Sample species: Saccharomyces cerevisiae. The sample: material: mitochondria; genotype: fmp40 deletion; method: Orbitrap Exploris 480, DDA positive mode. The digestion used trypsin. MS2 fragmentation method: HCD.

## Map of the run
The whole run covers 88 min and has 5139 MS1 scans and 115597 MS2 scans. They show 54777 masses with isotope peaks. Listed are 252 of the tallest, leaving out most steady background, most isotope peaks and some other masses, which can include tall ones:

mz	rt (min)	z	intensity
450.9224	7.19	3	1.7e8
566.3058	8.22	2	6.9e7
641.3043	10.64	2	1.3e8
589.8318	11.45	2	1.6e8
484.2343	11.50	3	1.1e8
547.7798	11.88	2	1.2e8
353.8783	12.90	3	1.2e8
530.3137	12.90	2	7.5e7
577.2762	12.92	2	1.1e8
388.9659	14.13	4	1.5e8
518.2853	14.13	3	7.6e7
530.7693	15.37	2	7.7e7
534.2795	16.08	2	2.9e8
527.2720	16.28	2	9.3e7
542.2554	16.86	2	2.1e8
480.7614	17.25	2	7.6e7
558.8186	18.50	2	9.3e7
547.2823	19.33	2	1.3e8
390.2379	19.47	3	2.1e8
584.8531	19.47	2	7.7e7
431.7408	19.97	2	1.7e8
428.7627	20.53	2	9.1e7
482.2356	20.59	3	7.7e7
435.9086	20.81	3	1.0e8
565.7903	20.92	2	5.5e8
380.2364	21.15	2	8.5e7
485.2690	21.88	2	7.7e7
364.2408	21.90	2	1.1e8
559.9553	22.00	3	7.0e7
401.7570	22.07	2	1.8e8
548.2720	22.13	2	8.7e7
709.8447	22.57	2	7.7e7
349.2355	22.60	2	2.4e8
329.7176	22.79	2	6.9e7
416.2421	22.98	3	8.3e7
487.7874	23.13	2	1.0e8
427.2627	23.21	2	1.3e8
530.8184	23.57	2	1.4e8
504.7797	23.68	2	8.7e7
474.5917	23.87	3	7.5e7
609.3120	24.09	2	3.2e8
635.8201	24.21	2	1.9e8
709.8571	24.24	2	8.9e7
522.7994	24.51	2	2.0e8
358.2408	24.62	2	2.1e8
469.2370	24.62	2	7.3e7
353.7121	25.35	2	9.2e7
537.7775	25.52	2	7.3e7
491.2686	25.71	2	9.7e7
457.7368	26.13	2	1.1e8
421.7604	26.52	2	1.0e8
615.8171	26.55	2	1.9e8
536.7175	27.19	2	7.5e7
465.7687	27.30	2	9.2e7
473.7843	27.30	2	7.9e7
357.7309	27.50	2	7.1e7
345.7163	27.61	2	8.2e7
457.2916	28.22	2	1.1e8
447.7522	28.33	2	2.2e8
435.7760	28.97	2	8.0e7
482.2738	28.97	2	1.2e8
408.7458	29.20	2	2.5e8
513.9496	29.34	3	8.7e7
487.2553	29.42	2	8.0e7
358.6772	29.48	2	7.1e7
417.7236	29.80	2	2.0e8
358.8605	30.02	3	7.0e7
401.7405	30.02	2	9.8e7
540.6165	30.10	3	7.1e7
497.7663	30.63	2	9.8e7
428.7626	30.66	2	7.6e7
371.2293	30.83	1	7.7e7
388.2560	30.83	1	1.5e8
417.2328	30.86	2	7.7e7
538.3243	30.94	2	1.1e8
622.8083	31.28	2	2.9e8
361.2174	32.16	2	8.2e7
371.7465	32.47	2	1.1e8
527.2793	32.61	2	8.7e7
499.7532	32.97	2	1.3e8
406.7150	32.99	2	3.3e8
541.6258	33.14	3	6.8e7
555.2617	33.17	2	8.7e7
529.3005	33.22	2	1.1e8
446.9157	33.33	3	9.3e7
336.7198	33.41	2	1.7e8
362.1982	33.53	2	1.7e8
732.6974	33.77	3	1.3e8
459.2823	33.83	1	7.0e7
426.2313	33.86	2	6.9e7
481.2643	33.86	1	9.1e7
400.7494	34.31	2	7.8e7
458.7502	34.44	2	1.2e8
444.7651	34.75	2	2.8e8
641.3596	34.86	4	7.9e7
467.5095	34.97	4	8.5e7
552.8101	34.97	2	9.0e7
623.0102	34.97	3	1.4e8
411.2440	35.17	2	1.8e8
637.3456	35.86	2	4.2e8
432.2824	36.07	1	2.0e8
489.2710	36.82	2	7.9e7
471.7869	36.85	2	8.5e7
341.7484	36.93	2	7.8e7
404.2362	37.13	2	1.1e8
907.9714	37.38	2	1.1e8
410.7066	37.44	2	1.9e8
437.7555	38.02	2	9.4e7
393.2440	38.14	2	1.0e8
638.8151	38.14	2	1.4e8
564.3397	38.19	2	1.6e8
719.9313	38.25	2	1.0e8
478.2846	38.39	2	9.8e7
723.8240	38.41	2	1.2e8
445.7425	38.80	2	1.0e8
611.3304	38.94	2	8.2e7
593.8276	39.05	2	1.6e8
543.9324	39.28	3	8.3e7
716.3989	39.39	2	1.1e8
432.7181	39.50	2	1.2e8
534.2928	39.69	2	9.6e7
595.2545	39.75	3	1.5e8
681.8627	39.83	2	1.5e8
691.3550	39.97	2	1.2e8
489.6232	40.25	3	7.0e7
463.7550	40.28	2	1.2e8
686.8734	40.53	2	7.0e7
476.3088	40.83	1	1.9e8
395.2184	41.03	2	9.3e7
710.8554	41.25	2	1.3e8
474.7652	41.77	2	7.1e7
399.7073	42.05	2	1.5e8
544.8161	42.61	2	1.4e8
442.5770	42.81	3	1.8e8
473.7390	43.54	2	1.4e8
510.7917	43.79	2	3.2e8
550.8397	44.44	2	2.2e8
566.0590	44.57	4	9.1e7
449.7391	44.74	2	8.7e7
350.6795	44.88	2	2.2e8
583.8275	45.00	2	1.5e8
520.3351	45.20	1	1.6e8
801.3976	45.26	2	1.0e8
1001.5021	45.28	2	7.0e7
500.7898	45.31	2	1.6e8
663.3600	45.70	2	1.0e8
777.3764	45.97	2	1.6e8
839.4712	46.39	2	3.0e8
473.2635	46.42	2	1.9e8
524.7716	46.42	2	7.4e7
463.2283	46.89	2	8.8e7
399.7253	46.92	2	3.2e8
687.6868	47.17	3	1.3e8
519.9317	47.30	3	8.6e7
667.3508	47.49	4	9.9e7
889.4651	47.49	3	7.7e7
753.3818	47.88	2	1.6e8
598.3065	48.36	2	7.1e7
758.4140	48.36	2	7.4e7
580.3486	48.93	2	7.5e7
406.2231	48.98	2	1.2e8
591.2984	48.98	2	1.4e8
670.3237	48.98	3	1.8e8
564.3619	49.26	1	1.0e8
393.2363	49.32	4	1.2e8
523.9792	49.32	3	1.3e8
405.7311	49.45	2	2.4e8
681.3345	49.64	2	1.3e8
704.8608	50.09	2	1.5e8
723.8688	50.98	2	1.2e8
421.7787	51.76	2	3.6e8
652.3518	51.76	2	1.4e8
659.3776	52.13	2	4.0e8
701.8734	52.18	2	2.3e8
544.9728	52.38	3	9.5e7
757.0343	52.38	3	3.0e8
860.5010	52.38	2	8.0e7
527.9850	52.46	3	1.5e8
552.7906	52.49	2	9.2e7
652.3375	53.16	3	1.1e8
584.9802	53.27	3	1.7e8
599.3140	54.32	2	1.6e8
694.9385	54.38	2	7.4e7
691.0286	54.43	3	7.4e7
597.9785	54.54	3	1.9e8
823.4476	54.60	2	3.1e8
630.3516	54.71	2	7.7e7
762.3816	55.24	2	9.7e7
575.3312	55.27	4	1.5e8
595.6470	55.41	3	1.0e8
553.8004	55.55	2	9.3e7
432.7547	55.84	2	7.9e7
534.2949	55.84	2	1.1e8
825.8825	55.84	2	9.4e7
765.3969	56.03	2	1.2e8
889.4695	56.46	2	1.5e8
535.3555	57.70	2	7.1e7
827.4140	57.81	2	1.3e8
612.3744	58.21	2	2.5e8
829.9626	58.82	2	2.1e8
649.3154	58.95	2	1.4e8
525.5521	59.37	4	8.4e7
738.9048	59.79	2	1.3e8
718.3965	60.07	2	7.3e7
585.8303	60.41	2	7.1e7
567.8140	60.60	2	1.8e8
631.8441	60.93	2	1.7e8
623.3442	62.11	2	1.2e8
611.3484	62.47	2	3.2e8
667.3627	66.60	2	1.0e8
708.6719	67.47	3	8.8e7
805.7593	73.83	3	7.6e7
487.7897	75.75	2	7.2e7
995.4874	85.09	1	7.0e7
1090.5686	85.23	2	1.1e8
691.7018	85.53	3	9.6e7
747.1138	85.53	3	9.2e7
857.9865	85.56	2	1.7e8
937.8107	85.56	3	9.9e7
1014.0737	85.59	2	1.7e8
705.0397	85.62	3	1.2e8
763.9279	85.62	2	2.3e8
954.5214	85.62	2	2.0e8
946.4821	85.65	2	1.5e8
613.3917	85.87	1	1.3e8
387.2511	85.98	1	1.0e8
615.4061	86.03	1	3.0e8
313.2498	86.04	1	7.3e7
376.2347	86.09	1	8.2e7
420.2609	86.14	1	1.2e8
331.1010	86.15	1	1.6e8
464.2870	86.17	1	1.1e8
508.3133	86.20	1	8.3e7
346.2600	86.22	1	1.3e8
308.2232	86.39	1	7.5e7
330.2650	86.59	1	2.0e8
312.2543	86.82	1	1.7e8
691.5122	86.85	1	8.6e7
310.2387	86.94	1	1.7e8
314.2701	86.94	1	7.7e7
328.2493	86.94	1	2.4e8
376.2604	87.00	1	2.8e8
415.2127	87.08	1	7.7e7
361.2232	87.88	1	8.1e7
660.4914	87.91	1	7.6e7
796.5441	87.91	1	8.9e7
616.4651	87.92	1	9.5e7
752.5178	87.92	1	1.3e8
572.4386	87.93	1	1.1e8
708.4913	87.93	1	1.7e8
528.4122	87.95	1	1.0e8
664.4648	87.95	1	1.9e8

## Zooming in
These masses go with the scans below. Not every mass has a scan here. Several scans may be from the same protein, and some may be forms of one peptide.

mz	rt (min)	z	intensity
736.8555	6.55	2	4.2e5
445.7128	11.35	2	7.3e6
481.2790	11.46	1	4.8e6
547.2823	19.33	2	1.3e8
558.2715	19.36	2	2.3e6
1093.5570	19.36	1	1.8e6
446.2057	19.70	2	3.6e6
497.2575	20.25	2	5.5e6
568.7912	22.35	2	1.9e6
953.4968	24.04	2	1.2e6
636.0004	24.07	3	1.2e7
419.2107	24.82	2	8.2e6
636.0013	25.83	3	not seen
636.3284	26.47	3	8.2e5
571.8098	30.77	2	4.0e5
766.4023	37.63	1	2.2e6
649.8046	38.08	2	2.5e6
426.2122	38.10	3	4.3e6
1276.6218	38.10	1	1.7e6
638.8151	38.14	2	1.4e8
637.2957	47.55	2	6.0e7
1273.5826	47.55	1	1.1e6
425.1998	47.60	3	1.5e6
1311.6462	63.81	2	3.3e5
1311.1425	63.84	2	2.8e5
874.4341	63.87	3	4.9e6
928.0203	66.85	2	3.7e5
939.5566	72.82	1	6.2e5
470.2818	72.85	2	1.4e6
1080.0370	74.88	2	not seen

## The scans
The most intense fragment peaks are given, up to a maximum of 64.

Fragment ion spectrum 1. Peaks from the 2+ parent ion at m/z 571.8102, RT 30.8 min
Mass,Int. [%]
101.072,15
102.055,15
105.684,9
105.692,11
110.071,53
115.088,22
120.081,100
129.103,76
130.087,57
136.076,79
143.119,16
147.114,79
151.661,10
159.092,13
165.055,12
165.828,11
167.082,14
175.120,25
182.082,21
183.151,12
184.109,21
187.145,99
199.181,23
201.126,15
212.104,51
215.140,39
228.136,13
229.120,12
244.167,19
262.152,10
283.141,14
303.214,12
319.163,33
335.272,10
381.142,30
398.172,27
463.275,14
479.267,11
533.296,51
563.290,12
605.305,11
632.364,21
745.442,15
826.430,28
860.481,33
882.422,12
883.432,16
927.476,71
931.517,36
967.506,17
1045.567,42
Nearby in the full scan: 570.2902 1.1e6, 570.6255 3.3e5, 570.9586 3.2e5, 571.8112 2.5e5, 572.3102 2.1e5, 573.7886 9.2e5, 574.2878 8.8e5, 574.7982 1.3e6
Putative peptide: PNADIVTIGDK
Assignment confidence: very high
Fragment annotation:
m/z 129.103: y1-H2O
m/z 130.087: y1-NH3
m/z 147.114: y1
m/z 184.109: a2
m/z 212.104: b2
m/z 283.141: b3
m/z 319.163: y3
m/z 381.142: b4-NH3
m/z 398.172: b4
m/z 533.296: y5
m/z 563.290: p-NH3++
m/z 632.364: y6
m/z 745.442: y7
m/z 860.481: y8
m/z 931.517: y9
m/z 1045.567: y10

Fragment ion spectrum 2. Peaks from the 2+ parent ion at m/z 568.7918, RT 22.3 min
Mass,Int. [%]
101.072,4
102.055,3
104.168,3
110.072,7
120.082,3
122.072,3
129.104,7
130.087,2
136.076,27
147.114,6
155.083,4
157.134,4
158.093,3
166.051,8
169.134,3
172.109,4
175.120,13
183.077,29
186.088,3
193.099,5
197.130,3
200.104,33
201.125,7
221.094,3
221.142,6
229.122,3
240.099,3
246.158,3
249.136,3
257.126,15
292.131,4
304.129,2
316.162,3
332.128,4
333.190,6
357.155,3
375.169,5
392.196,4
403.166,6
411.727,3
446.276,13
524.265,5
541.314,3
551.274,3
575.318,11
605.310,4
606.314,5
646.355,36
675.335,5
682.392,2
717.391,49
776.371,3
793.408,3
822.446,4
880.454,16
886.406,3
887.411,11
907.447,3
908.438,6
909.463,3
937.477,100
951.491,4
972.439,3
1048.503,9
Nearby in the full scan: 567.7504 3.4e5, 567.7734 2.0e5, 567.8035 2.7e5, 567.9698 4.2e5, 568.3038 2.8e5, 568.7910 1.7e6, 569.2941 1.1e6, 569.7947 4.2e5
Putative peptide: AQGYAAEISAR
Assignment confidence: very high
Fragment annotation:
m/z 101.072: imm(Q)
m/z 102.055: imm(E)
m/z 136.076: imm(Y)
m/z 158.093: y1-NH3
m/z 172.109: a2
m/z 175.120: y1
m/z 183.077: b2-NH3
m/z 186.088: int(QG)
m/z 193.099: int(GY-CO)
m/z 200.104: b2
m/z 201.125: int(IS)
m/z 221.094: int(GY)
m/z 240.099: b3-NH3
m/z 246.158: y2
m/z 257.126: b3
m/z 292.131: int(GYA)
m/z 316.162: y3-NH3
m/z 333.190: y3
m/z 403.166: b4-NH3
m/z 446.276: y4
m/z 524.265: y10-H2O++
m/z 575.318: y5
m/z 646.355: y6
m/z 717.391: y7
m/z 880.454: y8
m/z 937.477: y9
m/z 1048.503: y10-NH3

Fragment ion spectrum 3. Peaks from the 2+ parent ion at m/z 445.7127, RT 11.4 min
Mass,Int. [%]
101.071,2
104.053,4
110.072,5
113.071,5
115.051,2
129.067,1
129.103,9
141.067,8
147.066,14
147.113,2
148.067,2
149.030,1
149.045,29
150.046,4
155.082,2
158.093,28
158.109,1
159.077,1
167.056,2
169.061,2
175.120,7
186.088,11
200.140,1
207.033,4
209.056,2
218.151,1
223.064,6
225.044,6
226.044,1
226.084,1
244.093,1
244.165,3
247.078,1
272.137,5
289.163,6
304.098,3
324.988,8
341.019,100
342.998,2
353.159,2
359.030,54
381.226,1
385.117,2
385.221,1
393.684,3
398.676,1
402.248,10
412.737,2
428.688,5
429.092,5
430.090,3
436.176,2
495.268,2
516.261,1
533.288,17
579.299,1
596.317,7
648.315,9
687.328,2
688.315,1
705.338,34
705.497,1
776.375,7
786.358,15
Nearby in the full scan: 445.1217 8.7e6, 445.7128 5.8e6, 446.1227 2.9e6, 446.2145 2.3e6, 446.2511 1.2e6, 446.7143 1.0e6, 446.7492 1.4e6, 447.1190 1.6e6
Putative peptide: NAGDMINR
Assignment confidence: very high
Fragment annotation:
m/z 104.053: imm(M)
m/z 158.093: a2
m/z 169.061: b2-NH3
m/z 175.120: y1
m/z 186.088: b2
m/z 226.084: b3-NH3
m/z 244.093: int(AGD)
m/z 272.137: y2-NH3
m/z 289.163: y2
m/z 304.098: int(GDM)
m/z 385.221: y3-NH3
m/z 402.248: y3
m/z 516.261: y4-NH3
m/z 533.288: y4
m/z 648.315: y5
m/z 687.328: y6-H2O
m/z 688.315: y6-NH3
m/z 705.338: y6
m/z 776.375: y7

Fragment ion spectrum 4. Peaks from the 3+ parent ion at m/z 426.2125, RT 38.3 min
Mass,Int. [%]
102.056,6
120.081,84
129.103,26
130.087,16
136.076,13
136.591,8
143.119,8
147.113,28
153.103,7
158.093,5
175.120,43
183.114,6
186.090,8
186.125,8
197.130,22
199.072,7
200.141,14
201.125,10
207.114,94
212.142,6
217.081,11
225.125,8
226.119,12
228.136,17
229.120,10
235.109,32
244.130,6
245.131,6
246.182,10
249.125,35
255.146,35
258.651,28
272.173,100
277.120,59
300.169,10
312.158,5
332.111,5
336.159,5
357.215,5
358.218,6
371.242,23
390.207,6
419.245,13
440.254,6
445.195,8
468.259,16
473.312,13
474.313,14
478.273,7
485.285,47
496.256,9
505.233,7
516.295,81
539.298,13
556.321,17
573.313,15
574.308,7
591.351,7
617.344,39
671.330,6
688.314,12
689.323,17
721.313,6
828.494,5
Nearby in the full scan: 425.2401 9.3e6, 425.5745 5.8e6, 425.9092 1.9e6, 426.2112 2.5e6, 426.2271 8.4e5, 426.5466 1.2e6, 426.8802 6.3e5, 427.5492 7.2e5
Putative peptide: FEIDTDANVPR
Assignment confidence: very high
Fragment annotation:
m/z 102.056: imm(E)
m/z 120.081: imm(F)
m/z 136.591: y2++
m/z 158.093: y1-NH3
m/z 175.120: y1
m/z 186.090: int(AN)
m/z 186.125: y3++
m/z 197.130: int(VP)
m/z 199.072: int(DT-H2O)
m/z 201.125: int(ID-CO)
m/z 217.081: int(DT)
m/z 229.120: int(ID)
m/z 249.125: a2
m/z 255.146: y2-NH3
m/z 272.173: y2
m/z 277.120: b2
m/z 332.111: int(DTD)
m/z 371.242: y3
m/z 390.207: b3
m/z 445.195: int(IDTD)
m/z 468.259: y4-NH3
m/z 485.285: y4
m/z 505.233: b4
m/z 539.298: y5-NH3
m/z 556.321: y5
m/z 721.313: b6

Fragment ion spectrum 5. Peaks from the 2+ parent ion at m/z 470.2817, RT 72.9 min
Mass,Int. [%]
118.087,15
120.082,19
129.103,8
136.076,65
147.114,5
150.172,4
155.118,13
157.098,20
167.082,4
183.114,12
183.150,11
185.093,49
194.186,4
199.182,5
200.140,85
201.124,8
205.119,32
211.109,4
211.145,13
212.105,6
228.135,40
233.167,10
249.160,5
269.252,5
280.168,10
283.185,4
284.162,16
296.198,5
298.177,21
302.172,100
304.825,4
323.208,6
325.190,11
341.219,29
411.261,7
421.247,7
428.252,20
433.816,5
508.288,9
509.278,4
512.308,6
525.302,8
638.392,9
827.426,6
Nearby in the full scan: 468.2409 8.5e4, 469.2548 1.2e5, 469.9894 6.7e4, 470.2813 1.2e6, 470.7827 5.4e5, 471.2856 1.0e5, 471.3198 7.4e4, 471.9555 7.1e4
Putative peptide: STLIPPPSK
Assignment confidence: very high
Fragment annotation:
m/z 129.103: y1-H2O
m/z 147.114: y1
m/z 284.162: b3-H2O
m/z 302.172: b3
m/z 428.252: y4
m/z 512.308: b5
m/z 525.302: y5
m/z 638.392: y6

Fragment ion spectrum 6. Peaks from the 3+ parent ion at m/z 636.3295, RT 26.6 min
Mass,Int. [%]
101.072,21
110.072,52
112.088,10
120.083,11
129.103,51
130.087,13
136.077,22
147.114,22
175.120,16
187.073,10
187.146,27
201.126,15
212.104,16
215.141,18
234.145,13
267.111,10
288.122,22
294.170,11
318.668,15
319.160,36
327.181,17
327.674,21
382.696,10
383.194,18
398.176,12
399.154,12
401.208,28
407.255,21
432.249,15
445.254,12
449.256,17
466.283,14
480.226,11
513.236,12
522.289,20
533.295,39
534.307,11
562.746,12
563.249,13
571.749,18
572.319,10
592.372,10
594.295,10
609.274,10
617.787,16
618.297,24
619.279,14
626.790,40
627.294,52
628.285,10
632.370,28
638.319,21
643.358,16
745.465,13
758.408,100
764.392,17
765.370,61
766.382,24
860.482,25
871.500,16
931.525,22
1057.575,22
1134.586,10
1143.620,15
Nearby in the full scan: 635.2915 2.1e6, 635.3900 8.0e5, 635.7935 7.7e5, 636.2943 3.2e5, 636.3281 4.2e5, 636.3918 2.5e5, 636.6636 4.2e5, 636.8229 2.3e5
Against scan 1, this peptide measures about 764.36 Da heavier. Shared peaks include that scan's y1, y3, y5, y6, y8 and y9.
Putative peptide: RHLNDQPN[Deamidated]ADIVTIGDK
Assignment confidence: moderate
Also possible: RHLN[Deamidated]DQPNADIVTIGDK (very low); RHLNDQ[Deamidated]PNADIVTIGDK (very low)
Fragment annotation under the best match:
m/z 101.072: imm(Q)
m/z 110.072: imm(H)
m/z 112.088: imm(R-NH3)
m/z 129.103: y1-H2O
m/z 130.087: y1-NH3
m/z 147.114: y1
m/z 294.170: b2
m/z 318.668: b5++
m/z 319.160: y3
m/z 382.696: b6++
m/z 399.154: int(PN[Deamidated]AD)
m/z 407.255: b3
m/z 432.249: y4
m/z 480.226: b8-NH3++
m/z 533.295: y5
m/z 632.370: y6
m/z 638.319: b11++
m/z 745.465: y7
m/z 764.392: b6
m/z 860.482: y8
m/z 931.525: y9
m/z 1143.620: y11

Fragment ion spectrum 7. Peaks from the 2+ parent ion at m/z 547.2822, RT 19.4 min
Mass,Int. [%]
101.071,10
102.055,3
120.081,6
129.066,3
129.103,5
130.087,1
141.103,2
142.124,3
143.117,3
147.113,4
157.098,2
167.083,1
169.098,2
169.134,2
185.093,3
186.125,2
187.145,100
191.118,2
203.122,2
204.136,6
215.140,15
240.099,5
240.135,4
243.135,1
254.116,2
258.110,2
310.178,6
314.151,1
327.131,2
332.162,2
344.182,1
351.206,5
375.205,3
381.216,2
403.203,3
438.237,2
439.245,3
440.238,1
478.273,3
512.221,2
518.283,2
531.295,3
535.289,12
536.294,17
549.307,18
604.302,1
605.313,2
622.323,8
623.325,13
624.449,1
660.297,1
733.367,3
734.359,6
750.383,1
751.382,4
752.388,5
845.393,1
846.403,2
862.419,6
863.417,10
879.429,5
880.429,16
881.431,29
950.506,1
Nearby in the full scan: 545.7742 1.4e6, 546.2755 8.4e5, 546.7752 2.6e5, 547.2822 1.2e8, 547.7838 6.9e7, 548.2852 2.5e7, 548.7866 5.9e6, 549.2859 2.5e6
Putative peptide: TIEQSPSFGK
Assignment confidence: very high
Fragment annotation:
m/z 101.071: imm(Q)
m/z 102.055: imm(E)
m/z 120.081: imm(F)
m/z 129.103: y1-H2O
m/z 130.087: y1-NH3
m/z 147.113: y1
m/z 157.098: int(SP-CO)
m/z 167.083: int(SP-H2O)
m/z 185.093: int(SP)
m/z 186.125: y2-H2O
m/z 187.145: a2
m/z 204.136: y2
m/z 215.140: b2
m/z 240.099: int(EQ-H2O)
m/z 243.135: int(IE)
m/z 258.110: int(EQ)
m/z 314.151: int(PSF-H2O)
m/z 332.162: int(PSF)
m/z 344.182: b3
m/z 351.206: y3
m/z 438.237: y4
m/z 535.289: y5
m/z 622.323: y6
m/z 750.383: y7
m/z 879.429: y8

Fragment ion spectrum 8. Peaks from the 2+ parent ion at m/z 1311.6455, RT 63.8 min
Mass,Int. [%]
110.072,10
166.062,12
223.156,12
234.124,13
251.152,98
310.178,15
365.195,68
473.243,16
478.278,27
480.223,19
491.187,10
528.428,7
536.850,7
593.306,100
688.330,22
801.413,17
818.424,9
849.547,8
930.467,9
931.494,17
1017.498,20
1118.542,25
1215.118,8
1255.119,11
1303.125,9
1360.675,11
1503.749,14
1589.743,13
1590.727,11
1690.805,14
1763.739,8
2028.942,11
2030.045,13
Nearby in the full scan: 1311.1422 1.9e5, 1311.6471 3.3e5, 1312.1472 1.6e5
Putative peptide: LHNIDPQLTNDEITSELSQYYK at M+1
Assignment confidence: very high
Fragment annotation:
m/z 110.072: imm(H)
m/z 223.156: a2
m/z 251.152: b2
m/z 310.178: y2
m/z 365.195: b3
m/z 473.243: y3
m/z 478.278: b4
m/z 480.223: int(HNID)
m/z 593.306: b5
m/z 688.330: y5
m/z 801.413: y6
m/z 818.424: b7
m/z 930.467: y7
m/z 931.494: b8
m/z 1017.498: y8
m/z 1118.542: y9
m/z 1360.675: y11
m/z 1503.749: b13
m/z 1589.743: y13
m/z 1690.805: y14
m/z 2028.942: y17

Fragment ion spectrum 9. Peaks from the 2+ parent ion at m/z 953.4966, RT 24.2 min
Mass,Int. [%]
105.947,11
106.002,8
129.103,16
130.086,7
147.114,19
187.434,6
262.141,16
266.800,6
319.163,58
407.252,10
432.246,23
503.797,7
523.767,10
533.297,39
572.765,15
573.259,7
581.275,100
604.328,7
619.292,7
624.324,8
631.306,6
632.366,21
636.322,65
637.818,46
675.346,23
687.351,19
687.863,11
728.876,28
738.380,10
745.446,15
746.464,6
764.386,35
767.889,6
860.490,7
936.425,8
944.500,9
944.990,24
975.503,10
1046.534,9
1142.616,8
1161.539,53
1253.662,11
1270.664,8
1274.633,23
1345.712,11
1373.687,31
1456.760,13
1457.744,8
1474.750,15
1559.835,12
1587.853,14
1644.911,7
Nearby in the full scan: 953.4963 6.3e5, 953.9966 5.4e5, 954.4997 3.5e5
Relative to scan 1, the neutral mass is about 763.37 Da heavier. The peaks in common include scan 1's y1, y3, y5, y6, y7 and y8. Shifted by that mass: scan 1's b4 to 1161.539 (b10 here).
Putative peptide: RHLNDQPNADIVTIGDK
Assignment confidence: very high
Fragment annotation:
m/z 129.103: y1-H2O
m/z 130.086: y1-NH3
m/z 147.114: y1
m/z 262.141: y2
m/z 319.163: y3
m/z 407.252: b3
m/z 432.246: y4
m/z 523.767: b9++
m/z 533.297: y5
m/z 572.765: b10-NH3++
m/z 581.275: b10++
m/z 619.292: b5-NH3
m/z 632.366: y6
m/z 636.322: b5
m/z 637.818: b11++
m/z 687.351: b12++
m/z 728.876: b13-H2O++
m/z 745.446: y7
m/z 764.386: b6
m/z 860.490: y8
m/z 944.500: p-H2O++
m/z 944.990: p-NH3++
m/z 1142.616: y11
m/z 1161.539: b10
m/z 1253.662: y12-NH3
m/z 1270.664: y12
m/z 1274.633: b11
m/z 1345.712: a12
m/z 1373.687: b12
m/z 1474.750: b13
m/z 1559.835: a14
m/z 1587.853: b14

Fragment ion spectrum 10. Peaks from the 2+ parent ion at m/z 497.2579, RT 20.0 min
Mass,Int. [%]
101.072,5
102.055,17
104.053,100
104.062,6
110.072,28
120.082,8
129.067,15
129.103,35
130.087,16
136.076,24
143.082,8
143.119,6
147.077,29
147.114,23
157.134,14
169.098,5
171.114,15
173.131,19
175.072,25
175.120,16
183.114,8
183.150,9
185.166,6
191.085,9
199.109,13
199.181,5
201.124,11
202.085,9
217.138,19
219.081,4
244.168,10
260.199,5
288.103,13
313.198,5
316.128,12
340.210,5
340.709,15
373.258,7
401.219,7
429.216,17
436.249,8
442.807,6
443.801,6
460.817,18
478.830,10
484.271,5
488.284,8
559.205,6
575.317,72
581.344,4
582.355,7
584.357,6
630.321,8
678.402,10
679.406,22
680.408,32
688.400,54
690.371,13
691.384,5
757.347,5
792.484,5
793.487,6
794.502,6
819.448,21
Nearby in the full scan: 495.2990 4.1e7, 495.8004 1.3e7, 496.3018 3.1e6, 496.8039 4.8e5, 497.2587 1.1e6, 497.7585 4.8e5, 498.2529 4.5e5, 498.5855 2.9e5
Putative peptide: SSMLSNNIK
Assignment confidence: very high
Fragment annotation:
m/z 104.053: imm(M)
m/z 129.103: y1-H2O
m/z 130.087: y1-NH3
m/z 147.077: a2
m/z 147.114: y1
m/z 175.072: b2
m/z 260.199: y2
m/z 288.103: b3-H2O
m/z 316.128: int(SNN)
m/z 401.219: y7-H2O++
m/z 488.284: y4
m/z 575.317: y5
m/z 688.400: y6
m/z 819.448: y7

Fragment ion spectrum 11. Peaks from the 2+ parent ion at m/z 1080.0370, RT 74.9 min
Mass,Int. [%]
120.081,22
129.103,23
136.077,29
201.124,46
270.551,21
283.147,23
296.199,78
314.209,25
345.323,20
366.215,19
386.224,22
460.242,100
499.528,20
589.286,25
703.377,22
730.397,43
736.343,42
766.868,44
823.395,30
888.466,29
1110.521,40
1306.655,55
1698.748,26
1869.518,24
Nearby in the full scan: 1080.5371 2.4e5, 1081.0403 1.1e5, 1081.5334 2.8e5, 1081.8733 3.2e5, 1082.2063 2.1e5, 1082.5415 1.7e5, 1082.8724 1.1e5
Putative peptide: ISIFYNDPVSSLSFEPSEK
Assignment confidence: high
Fragment annotation:
m/z 120.081: imm(F)
m/z 129.103: y1-H2O
m/z 136.077: imm(Y)
m/z 201.124: b2
m/z 296.199: b3-H2O
m/z 314.209: b3
m/z 460.242: y4
m/z 589.286: y5
m/z 823.395: y7
m/z 1110.521: y10
m/z 1306.655: y12

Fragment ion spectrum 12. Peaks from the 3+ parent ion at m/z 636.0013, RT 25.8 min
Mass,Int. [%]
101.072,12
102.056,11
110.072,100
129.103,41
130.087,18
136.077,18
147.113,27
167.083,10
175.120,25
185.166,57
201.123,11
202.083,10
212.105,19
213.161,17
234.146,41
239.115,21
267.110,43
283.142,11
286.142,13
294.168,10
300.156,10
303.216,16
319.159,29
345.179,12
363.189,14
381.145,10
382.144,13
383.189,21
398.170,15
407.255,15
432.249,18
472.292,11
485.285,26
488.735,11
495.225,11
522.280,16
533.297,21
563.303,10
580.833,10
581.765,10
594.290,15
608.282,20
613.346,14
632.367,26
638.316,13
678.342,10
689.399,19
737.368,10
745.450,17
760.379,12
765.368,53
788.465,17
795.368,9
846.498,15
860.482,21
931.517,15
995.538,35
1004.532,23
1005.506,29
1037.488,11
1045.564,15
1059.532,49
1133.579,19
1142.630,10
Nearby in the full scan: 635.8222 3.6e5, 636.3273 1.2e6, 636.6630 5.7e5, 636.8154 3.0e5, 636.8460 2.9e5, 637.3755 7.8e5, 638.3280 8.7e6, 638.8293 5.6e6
The same neutral mass as scan 9, in a different charge state, but 2 min later. Shared peaks include that scan's b3, y1, y3, y4, y5, y6, y7 and y8.
Putative peptide: RHLNDQPNADIVTIGDK
Assignment confidence: very high
Fragment annotation:
m/z 101.072: imm(Q)
m/z 110.072: imm(H)
m/z 129.103: y1-H2O
m/z 130.087: y1-NH3
m/z 147.113: y1
m/z 283.142: int(PNA)
m/z 286.142: int(IGD)
m/z 294.168: b2
m/z 300.156: int(ADI)
m/z 319.159: y3
m/z 398.170: int(PNAD)
m/z 407.255: b3
m/z 432.249: y4
m/z 533.297: y5
m/z 563.303: y11-NH3++
m/z 632.367: y6
m/z 678.342: b12-H2O++
m/z 745.450: y7
m/z 860.482: y8
m/z 931.517: y9
m/z 1045.564: y10

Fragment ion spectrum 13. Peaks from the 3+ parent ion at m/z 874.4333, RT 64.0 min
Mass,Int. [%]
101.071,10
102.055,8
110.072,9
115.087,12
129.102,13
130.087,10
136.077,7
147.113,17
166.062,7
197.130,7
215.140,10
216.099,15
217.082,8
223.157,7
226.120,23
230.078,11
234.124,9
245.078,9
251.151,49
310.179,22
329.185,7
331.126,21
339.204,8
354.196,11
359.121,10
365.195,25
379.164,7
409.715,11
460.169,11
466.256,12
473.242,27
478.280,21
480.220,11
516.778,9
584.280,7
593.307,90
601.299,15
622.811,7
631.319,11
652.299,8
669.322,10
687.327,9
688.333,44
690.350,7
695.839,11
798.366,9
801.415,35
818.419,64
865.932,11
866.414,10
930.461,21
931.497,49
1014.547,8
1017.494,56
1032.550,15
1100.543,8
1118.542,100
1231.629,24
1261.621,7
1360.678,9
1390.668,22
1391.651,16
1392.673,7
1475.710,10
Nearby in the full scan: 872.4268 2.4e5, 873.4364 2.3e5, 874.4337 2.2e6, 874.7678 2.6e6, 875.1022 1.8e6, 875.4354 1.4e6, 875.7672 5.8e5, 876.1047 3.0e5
Putative peptide: LHNIDPQLTNDEITSELSQYYK
Assignment confidence: very high
Fragment annotation:
m/z 101.071: imm(Q)
m/z 102.055: imm(E)
m/z 110.072: imm(H)
m/z 129.102: y1-H2O
m/z 130.087: y1-NH3
m/z 136.077: imm(Y)
m/z 147.113: y1
m/z 197.130: int(LT-H2O)
m/z 215.140: int(LT)
m/z 216.099: int(TN)
m/z 217.082: int(SE)
m/z 223.157: a2
m/z 226.120: int(PQ)
m/z 230.078: int(ND)
m/z 245.078: int(DE)
m/z 251.151: b2
m/z 310.179: y2
m/z 329.185: int(LTN)
m/z 331.126: int(TND)
m/z 339.204: int(PQL)
m/z 359.121: int(NDE)
m/z 365.195: b3
m/z 379.164: int(SQY)
m/z 409.715: b7++
m/z 460.169: int(TNDE)
m/z 466.256: b8++
m/z 473.242: y3
m/z 478.280: b4
m/z 480.220: int(HNID)
m/z 516.778: b9++
m/z 584.280: y4-NH3
m/z 593.307: b5
m/z 601.299: y4
m/z 631.319: b11++
m/z 669.322: int(PQLTND)
m/z 687.327: b12-NH3++
m/z 688.333: y5
m/z 695.839: b12++
m/z 801.415: y6
m/z 818.419: b7
m/z 930.461: y7
m/z 931.497: b8
m/z 1014.547: b9-H2O
m/z 1017.494: y8
m/z 1032.550: b9
m/z 1100.543: y9-H2O
m/z 1118.542: y9
m/z 1231.629: y10
m/z 1261.621: b11
m/z 1360.678: y11
m/z 1390.668: b12
m/z 1475.710: y12

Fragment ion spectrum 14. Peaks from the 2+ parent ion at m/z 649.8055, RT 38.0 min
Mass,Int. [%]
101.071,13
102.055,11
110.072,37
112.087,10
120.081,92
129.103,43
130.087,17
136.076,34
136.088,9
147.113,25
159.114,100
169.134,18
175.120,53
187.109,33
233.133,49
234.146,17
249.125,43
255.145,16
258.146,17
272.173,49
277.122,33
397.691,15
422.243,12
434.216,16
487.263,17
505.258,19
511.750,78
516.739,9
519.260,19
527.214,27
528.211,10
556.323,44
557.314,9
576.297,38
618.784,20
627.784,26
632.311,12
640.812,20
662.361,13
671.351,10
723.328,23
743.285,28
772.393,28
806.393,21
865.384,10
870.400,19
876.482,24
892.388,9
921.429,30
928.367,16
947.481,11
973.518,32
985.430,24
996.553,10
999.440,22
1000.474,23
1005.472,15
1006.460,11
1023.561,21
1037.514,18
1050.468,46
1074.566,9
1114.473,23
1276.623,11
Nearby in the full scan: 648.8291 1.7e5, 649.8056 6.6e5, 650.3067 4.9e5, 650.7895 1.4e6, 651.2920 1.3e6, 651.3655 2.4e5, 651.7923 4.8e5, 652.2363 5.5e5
Against scan 4, this peptide measures about 21.98 Da heavier. The peaks in common include that scan's b2, y1, y2 and y5. Shifted by that mass: that scan's b4 to 527.214, b6 to 743.285.
Putative peptide: FEIDTDANVPR with a sodium ion in place of a proton (+21.982 Da) (unlocalised)
Assignment confidence: high
Fragment annotation:
m/z 102.055: imm(E)
m/z 112.087: imm(R-NH3)
m/z 120.081: imm(F)
m/z 175.120: y1
m/z 249.125: a2
m/z 255.145: y2-NH3
m/z 272.173: y2
m/z 277.122: b2
m/z 511.750: y9++
m/z 527.214: b4
m/z 556.323: y5
m/z 671.351: y6
m/z 743.285: b6
m/z 772.393: y7
m/z 892.388: y8-NH3
m/z 928.367: b8
m/z 1005.472: y9-NH3

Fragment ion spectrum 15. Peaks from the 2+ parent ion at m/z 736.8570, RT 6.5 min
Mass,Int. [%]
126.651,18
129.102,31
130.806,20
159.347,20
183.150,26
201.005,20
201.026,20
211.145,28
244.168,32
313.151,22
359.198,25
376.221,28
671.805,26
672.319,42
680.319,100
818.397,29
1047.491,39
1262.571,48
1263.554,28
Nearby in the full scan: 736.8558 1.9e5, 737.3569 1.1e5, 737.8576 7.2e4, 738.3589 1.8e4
Putative peptide: LPSQNN[Deamidated]NEAQQTK
Assignment confidence: low
Also possible: LPSQN[Deamidated]NNEAQQTK (very low); LPSQNNN[Deamidated]EAQQTK (very low)
Fragment annotation under the best match:
m/z 129.102: y1-H2O
m/z 183.150: a2
m/z 211.145: b2
m/z 313.151: int(PSQ)
m/z 359.198: y3-NH3
m/z 376.221: y3
m/z 671.805: y12-NH3++
m/z 680.319: y12++
m/z 818.397: y7
m/z 1047.491: y9
m/z 1262.571: y11

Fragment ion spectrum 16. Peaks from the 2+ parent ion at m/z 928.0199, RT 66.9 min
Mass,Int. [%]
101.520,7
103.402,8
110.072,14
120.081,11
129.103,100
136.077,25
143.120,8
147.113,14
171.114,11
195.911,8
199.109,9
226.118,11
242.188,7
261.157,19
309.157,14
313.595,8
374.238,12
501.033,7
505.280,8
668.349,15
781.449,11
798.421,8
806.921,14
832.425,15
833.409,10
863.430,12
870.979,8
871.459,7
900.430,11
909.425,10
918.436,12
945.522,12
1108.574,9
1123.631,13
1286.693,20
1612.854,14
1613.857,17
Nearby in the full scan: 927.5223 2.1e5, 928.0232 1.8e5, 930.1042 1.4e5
Putative peptide: LKPTQYTQLLYMLNK at M+1
Assignment confidence: very high
Fragment annotation:
m/z 129.103: y1-H2O
m/z 136.077: imm(Y)
m/z 147.113: y1
m/z 242.188: b2
m/z 261.157: y2
m/z 374.238: y3
m/z 505.280: y4
m/z 668.349: y5
m/z 798.421: y13-NH3++
m/z 806.921: y13++
m/z 870.979: y14++
m/z 1123.631: y9
m/z 1286.693: y10
m/z 1612.854: y13
m/z 1613.857: y13 isotope

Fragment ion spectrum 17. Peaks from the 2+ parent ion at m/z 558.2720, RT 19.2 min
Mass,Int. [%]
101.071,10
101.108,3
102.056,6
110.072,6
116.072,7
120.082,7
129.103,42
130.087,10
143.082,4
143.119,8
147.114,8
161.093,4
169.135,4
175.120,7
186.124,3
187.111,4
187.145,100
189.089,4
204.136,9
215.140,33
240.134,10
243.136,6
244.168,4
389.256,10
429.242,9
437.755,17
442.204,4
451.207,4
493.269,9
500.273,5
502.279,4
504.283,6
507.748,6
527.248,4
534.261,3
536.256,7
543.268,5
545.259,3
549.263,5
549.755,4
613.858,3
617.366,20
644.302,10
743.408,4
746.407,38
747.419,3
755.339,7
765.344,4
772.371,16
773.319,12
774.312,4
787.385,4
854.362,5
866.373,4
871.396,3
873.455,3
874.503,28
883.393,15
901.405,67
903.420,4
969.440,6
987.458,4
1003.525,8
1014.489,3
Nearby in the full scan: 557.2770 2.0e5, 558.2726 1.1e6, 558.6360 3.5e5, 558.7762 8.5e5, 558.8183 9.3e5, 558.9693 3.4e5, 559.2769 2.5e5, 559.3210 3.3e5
Putative peptide: unassigned

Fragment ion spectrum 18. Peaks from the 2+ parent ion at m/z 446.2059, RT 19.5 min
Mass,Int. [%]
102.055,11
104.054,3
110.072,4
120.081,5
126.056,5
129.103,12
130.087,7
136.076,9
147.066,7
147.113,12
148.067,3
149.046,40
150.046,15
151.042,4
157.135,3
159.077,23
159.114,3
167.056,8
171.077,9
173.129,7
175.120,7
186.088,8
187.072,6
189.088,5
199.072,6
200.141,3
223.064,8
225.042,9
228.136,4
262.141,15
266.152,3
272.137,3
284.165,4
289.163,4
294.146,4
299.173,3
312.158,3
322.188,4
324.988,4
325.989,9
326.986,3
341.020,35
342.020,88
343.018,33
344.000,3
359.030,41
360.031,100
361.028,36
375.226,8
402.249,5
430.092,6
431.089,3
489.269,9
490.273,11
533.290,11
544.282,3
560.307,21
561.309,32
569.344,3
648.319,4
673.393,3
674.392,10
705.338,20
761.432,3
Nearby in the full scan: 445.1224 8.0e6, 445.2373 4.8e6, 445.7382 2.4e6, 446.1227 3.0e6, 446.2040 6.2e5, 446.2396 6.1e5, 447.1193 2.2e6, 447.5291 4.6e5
Against scan 3, the neutral mass is about 0.99 Da heavier. The peaks in common include that scan's y1, y2, y3, y4, y5 and y6. Shifted by that mass: scan 3's b2 to 187.072.
Putative peptide: N[Deamidated]AGDMINR
Assignment confidence: high
Fragment annotation:
m/z 104.054: imm(M)
m/z 159.077: a2
m/z 175.120: y1
m/z 187.072: b2
m/z 272.137: y2-NH3
m/z 289.163: y2
m/z 402.249: y3
m/z 533.290: y4
m/z 648.319: y5
m/z 705.338: y6

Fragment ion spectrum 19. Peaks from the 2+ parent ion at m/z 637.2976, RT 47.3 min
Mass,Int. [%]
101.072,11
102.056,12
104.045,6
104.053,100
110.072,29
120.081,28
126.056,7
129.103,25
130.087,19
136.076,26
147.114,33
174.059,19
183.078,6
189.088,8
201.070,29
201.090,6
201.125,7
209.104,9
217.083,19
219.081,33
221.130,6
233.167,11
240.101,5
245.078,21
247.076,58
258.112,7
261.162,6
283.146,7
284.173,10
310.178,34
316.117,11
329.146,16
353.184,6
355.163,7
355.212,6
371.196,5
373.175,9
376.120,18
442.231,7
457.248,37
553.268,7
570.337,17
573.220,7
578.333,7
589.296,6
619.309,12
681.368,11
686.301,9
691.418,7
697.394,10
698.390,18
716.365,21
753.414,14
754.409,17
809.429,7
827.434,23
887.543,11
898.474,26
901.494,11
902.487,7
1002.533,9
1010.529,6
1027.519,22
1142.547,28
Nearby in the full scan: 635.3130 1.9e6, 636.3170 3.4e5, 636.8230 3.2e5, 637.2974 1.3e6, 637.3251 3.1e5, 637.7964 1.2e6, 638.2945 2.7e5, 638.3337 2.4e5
Putative peptide: MDEAEQLFYK
Assignment confidence: very high
Fragment annotation:
m/z 101.072: imm(Q)
m/z 102.056: imm(E)
m/z 104.053: imm(M)
m/z 120.081: imm(F)
m/z 129.103: y1-H2O
m/z 130.087: y1-NH3
m/z 136.076: imm(Y)
m/z 147.114: y1
m/z 183.078: int(EA-H2O)
m/z 201.090: int(EA)
m/z 217.083: int(DE-CO)
m/z 219.081: a2
m/z 233.167: int(LF-CO)
m/z 240.101: int(EQ-H2O)
m/z 245.078: int(DE)
m/z 247.076: b2
m/z 258.112: int(EQ)
m/z 261.162: int(LF)
m/z 310.178: y2
m/z 316.117: int(DEA)
m/z 329.146: int(AEQ)
m/z 353.184: int(EQL-H2O)
m/z 371.196: int(EQL)
m/z 376.120: b3
m/z 442.231: int(AEQL)
m/z 457.248: y3
m/z 570.337: y4
m/z 681.368: y5-NH3
m/z 698.390: y5
m/z 809.429: y6-H2O
m/z 827.434: y6
m/z 898.474: y7
m/z 1027.519: y8
m/z 1142.547: y9

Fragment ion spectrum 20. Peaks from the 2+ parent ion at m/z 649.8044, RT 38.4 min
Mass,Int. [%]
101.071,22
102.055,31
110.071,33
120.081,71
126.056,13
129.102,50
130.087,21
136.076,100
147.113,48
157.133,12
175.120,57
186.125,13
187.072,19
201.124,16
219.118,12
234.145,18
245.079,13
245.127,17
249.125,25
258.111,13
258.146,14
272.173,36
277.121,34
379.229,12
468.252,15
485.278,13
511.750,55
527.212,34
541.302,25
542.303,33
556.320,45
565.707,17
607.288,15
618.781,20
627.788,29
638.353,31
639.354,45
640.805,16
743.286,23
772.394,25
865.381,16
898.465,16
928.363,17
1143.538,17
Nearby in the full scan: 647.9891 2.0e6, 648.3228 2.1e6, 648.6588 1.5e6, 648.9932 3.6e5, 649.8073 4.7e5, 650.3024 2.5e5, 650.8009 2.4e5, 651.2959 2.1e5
The same precursor as scan 14 and at about the same time. Recurring here: scan 14's b4, b6, b8, y1, y2, y5, y7 and y9++.
Putative peptide: FEIDTDANVPR + a sodium ion in place of a proton (+21.982 Da) (site open)
Assignment confidence: high
Fragment annotation:
m/z 102.055: imm(E)
m/z 120.081: imm(F)
m/z 175.120: y1
m/z 249.125: a2
m/z 272.173: y2
m/z 277.121: b2
m/z 468.252: y4-NH3
m/z 485.278: y4
m/z 511.750: y9++
m/z 527.212: b4
m/z 556.320: y5
m/z 640.805: p-H2O++
m/z 743.286: b6
m/z 772.394: y7
m/z 928.363: b8

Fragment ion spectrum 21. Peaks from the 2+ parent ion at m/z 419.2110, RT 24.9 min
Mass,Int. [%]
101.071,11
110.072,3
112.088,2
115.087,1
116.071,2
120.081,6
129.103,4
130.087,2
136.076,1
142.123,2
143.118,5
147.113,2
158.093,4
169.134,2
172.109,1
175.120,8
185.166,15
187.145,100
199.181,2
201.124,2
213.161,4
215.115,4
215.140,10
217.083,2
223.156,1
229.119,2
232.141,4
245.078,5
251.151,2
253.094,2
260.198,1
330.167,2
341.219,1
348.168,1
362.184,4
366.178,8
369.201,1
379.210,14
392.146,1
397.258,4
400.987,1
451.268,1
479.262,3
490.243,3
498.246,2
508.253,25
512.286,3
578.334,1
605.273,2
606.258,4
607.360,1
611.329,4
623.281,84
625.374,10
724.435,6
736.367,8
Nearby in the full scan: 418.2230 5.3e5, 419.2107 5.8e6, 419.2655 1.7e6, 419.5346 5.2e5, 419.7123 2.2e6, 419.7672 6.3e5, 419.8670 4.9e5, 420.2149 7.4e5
Putative peptide: TLDEFGR
Assignment confidence: very high
Fragment annotation:
m/z 112.088: imm(R-NH3)
m/z 120.081: imm(F)
m/z 158.093: y1-NH3
m/z 175.120: y1
m/z 187.145: a2
m/z 201.124: int(LD-CO)
m/z 215.115: y2-NH3
m/z 215.140: b2
m/z 217.083: int(DE-CO)
m/z 229.119: int(LD)
m/z 232.141: y2
m/z 245.078: int(DE)
m/z 330.167: b3
m/z 362.184: y3-NH3
m/z 379.210: y3
m/z 392.146: int(DEF)
m/z 490.243: y4-H2O
m/z 508.253: y4
m/z 605.273: y5-H2O
m/z 606.258: y5-NH3
m/z 623.281: y5
m/z 736.367: y6

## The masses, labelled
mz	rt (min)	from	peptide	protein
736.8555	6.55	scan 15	LPSQNN[Deamidated]NEAQQTK (site uncertain)	MRPS9
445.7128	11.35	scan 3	NAGDMINR	ATP3
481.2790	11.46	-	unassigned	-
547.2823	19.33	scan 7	TIEQSPSFGK	ATP3
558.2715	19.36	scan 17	unassigned	-
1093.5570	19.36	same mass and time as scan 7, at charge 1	TIEQSPSFGK	ATP3
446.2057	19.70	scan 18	N[Deamidated]AGDMINR	ATP3
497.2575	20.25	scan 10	SSMLSNNIK	MRPS9
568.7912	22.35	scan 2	AQGYAAEISAR	ATP3
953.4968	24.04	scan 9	RHLNDQPNADIVTIGDK	ATP3
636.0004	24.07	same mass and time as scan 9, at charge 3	RHLNDQPNADIVTIGDK	ATP3
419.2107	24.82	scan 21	TLDEFGR	MRPS9
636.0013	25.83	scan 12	RHLNDQPNADIVTIGDK	ATP3
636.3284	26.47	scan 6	RHLNDQPN[Deamidated]ADIVTIGDK (site uncertain)	ATP3
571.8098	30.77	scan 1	PNADIVTIGDK	ATP3
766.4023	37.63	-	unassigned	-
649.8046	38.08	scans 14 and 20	FEIDTDANVPR plus a sodium ion in place of a proton (+21.982 Da), site not determined	ATP3
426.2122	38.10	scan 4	FEIDTDANVPR	ATP3
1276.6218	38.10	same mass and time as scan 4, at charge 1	FEIDTDANVPR	ATP3
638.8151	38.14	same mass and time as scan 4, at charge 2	FEIDTDANVPR	ATP3
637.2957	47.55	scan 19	MDEAEQLFYK	ATP3
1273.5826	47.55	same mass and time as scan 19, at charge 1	MDEAEQLFYK	ATP3
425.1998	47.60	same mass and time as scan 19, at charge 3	MDEAEQLFYK	ATP3
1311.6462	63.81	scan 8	LHNIDPQLTNDEITSELSQYYK at M+1	MRPS9
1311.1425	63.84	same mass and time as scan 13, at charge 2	LHNIDPQLTNDEITSELSQYYK	MRPS9
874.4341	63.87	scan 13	LHNIDPQLTNDEITSELSQYYK	MRPS9
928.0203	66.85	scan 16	LKPTQYTQLLYMLNK at M+1	MRPS9
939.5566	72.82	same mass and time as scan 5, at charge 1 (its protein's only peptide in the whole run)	STLIPPPSK	RSA4 (rests on one peptide)
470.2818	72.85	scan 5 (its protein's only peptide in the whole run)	STLIPPPSK	RSA4 (rests on one peptide)
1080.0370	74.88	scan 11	ISIFYNDPVSSLSFEPSEK	ATP3

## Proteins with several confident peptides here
- Scans 1, 2, 3, 4, 6, 7, 9, 11, 12, 14, 18, 19 and 20: 8 peptides of ATP synthase subunit gamma, mitochondrial (ATP3, P38077). These scans cover residues 77-86, 130-146, 195-213, 220-240, 256-266 and 276-283 of its 311 residues.
- Scans 8, 10, 13, 15, 16 and 21: 5 peptides of Small ribosomal subunit protein uS9m (MRPS9, P38120). These scans cover residues 68-80, 98-134, 136-144 and 147-153 of its 278 residues.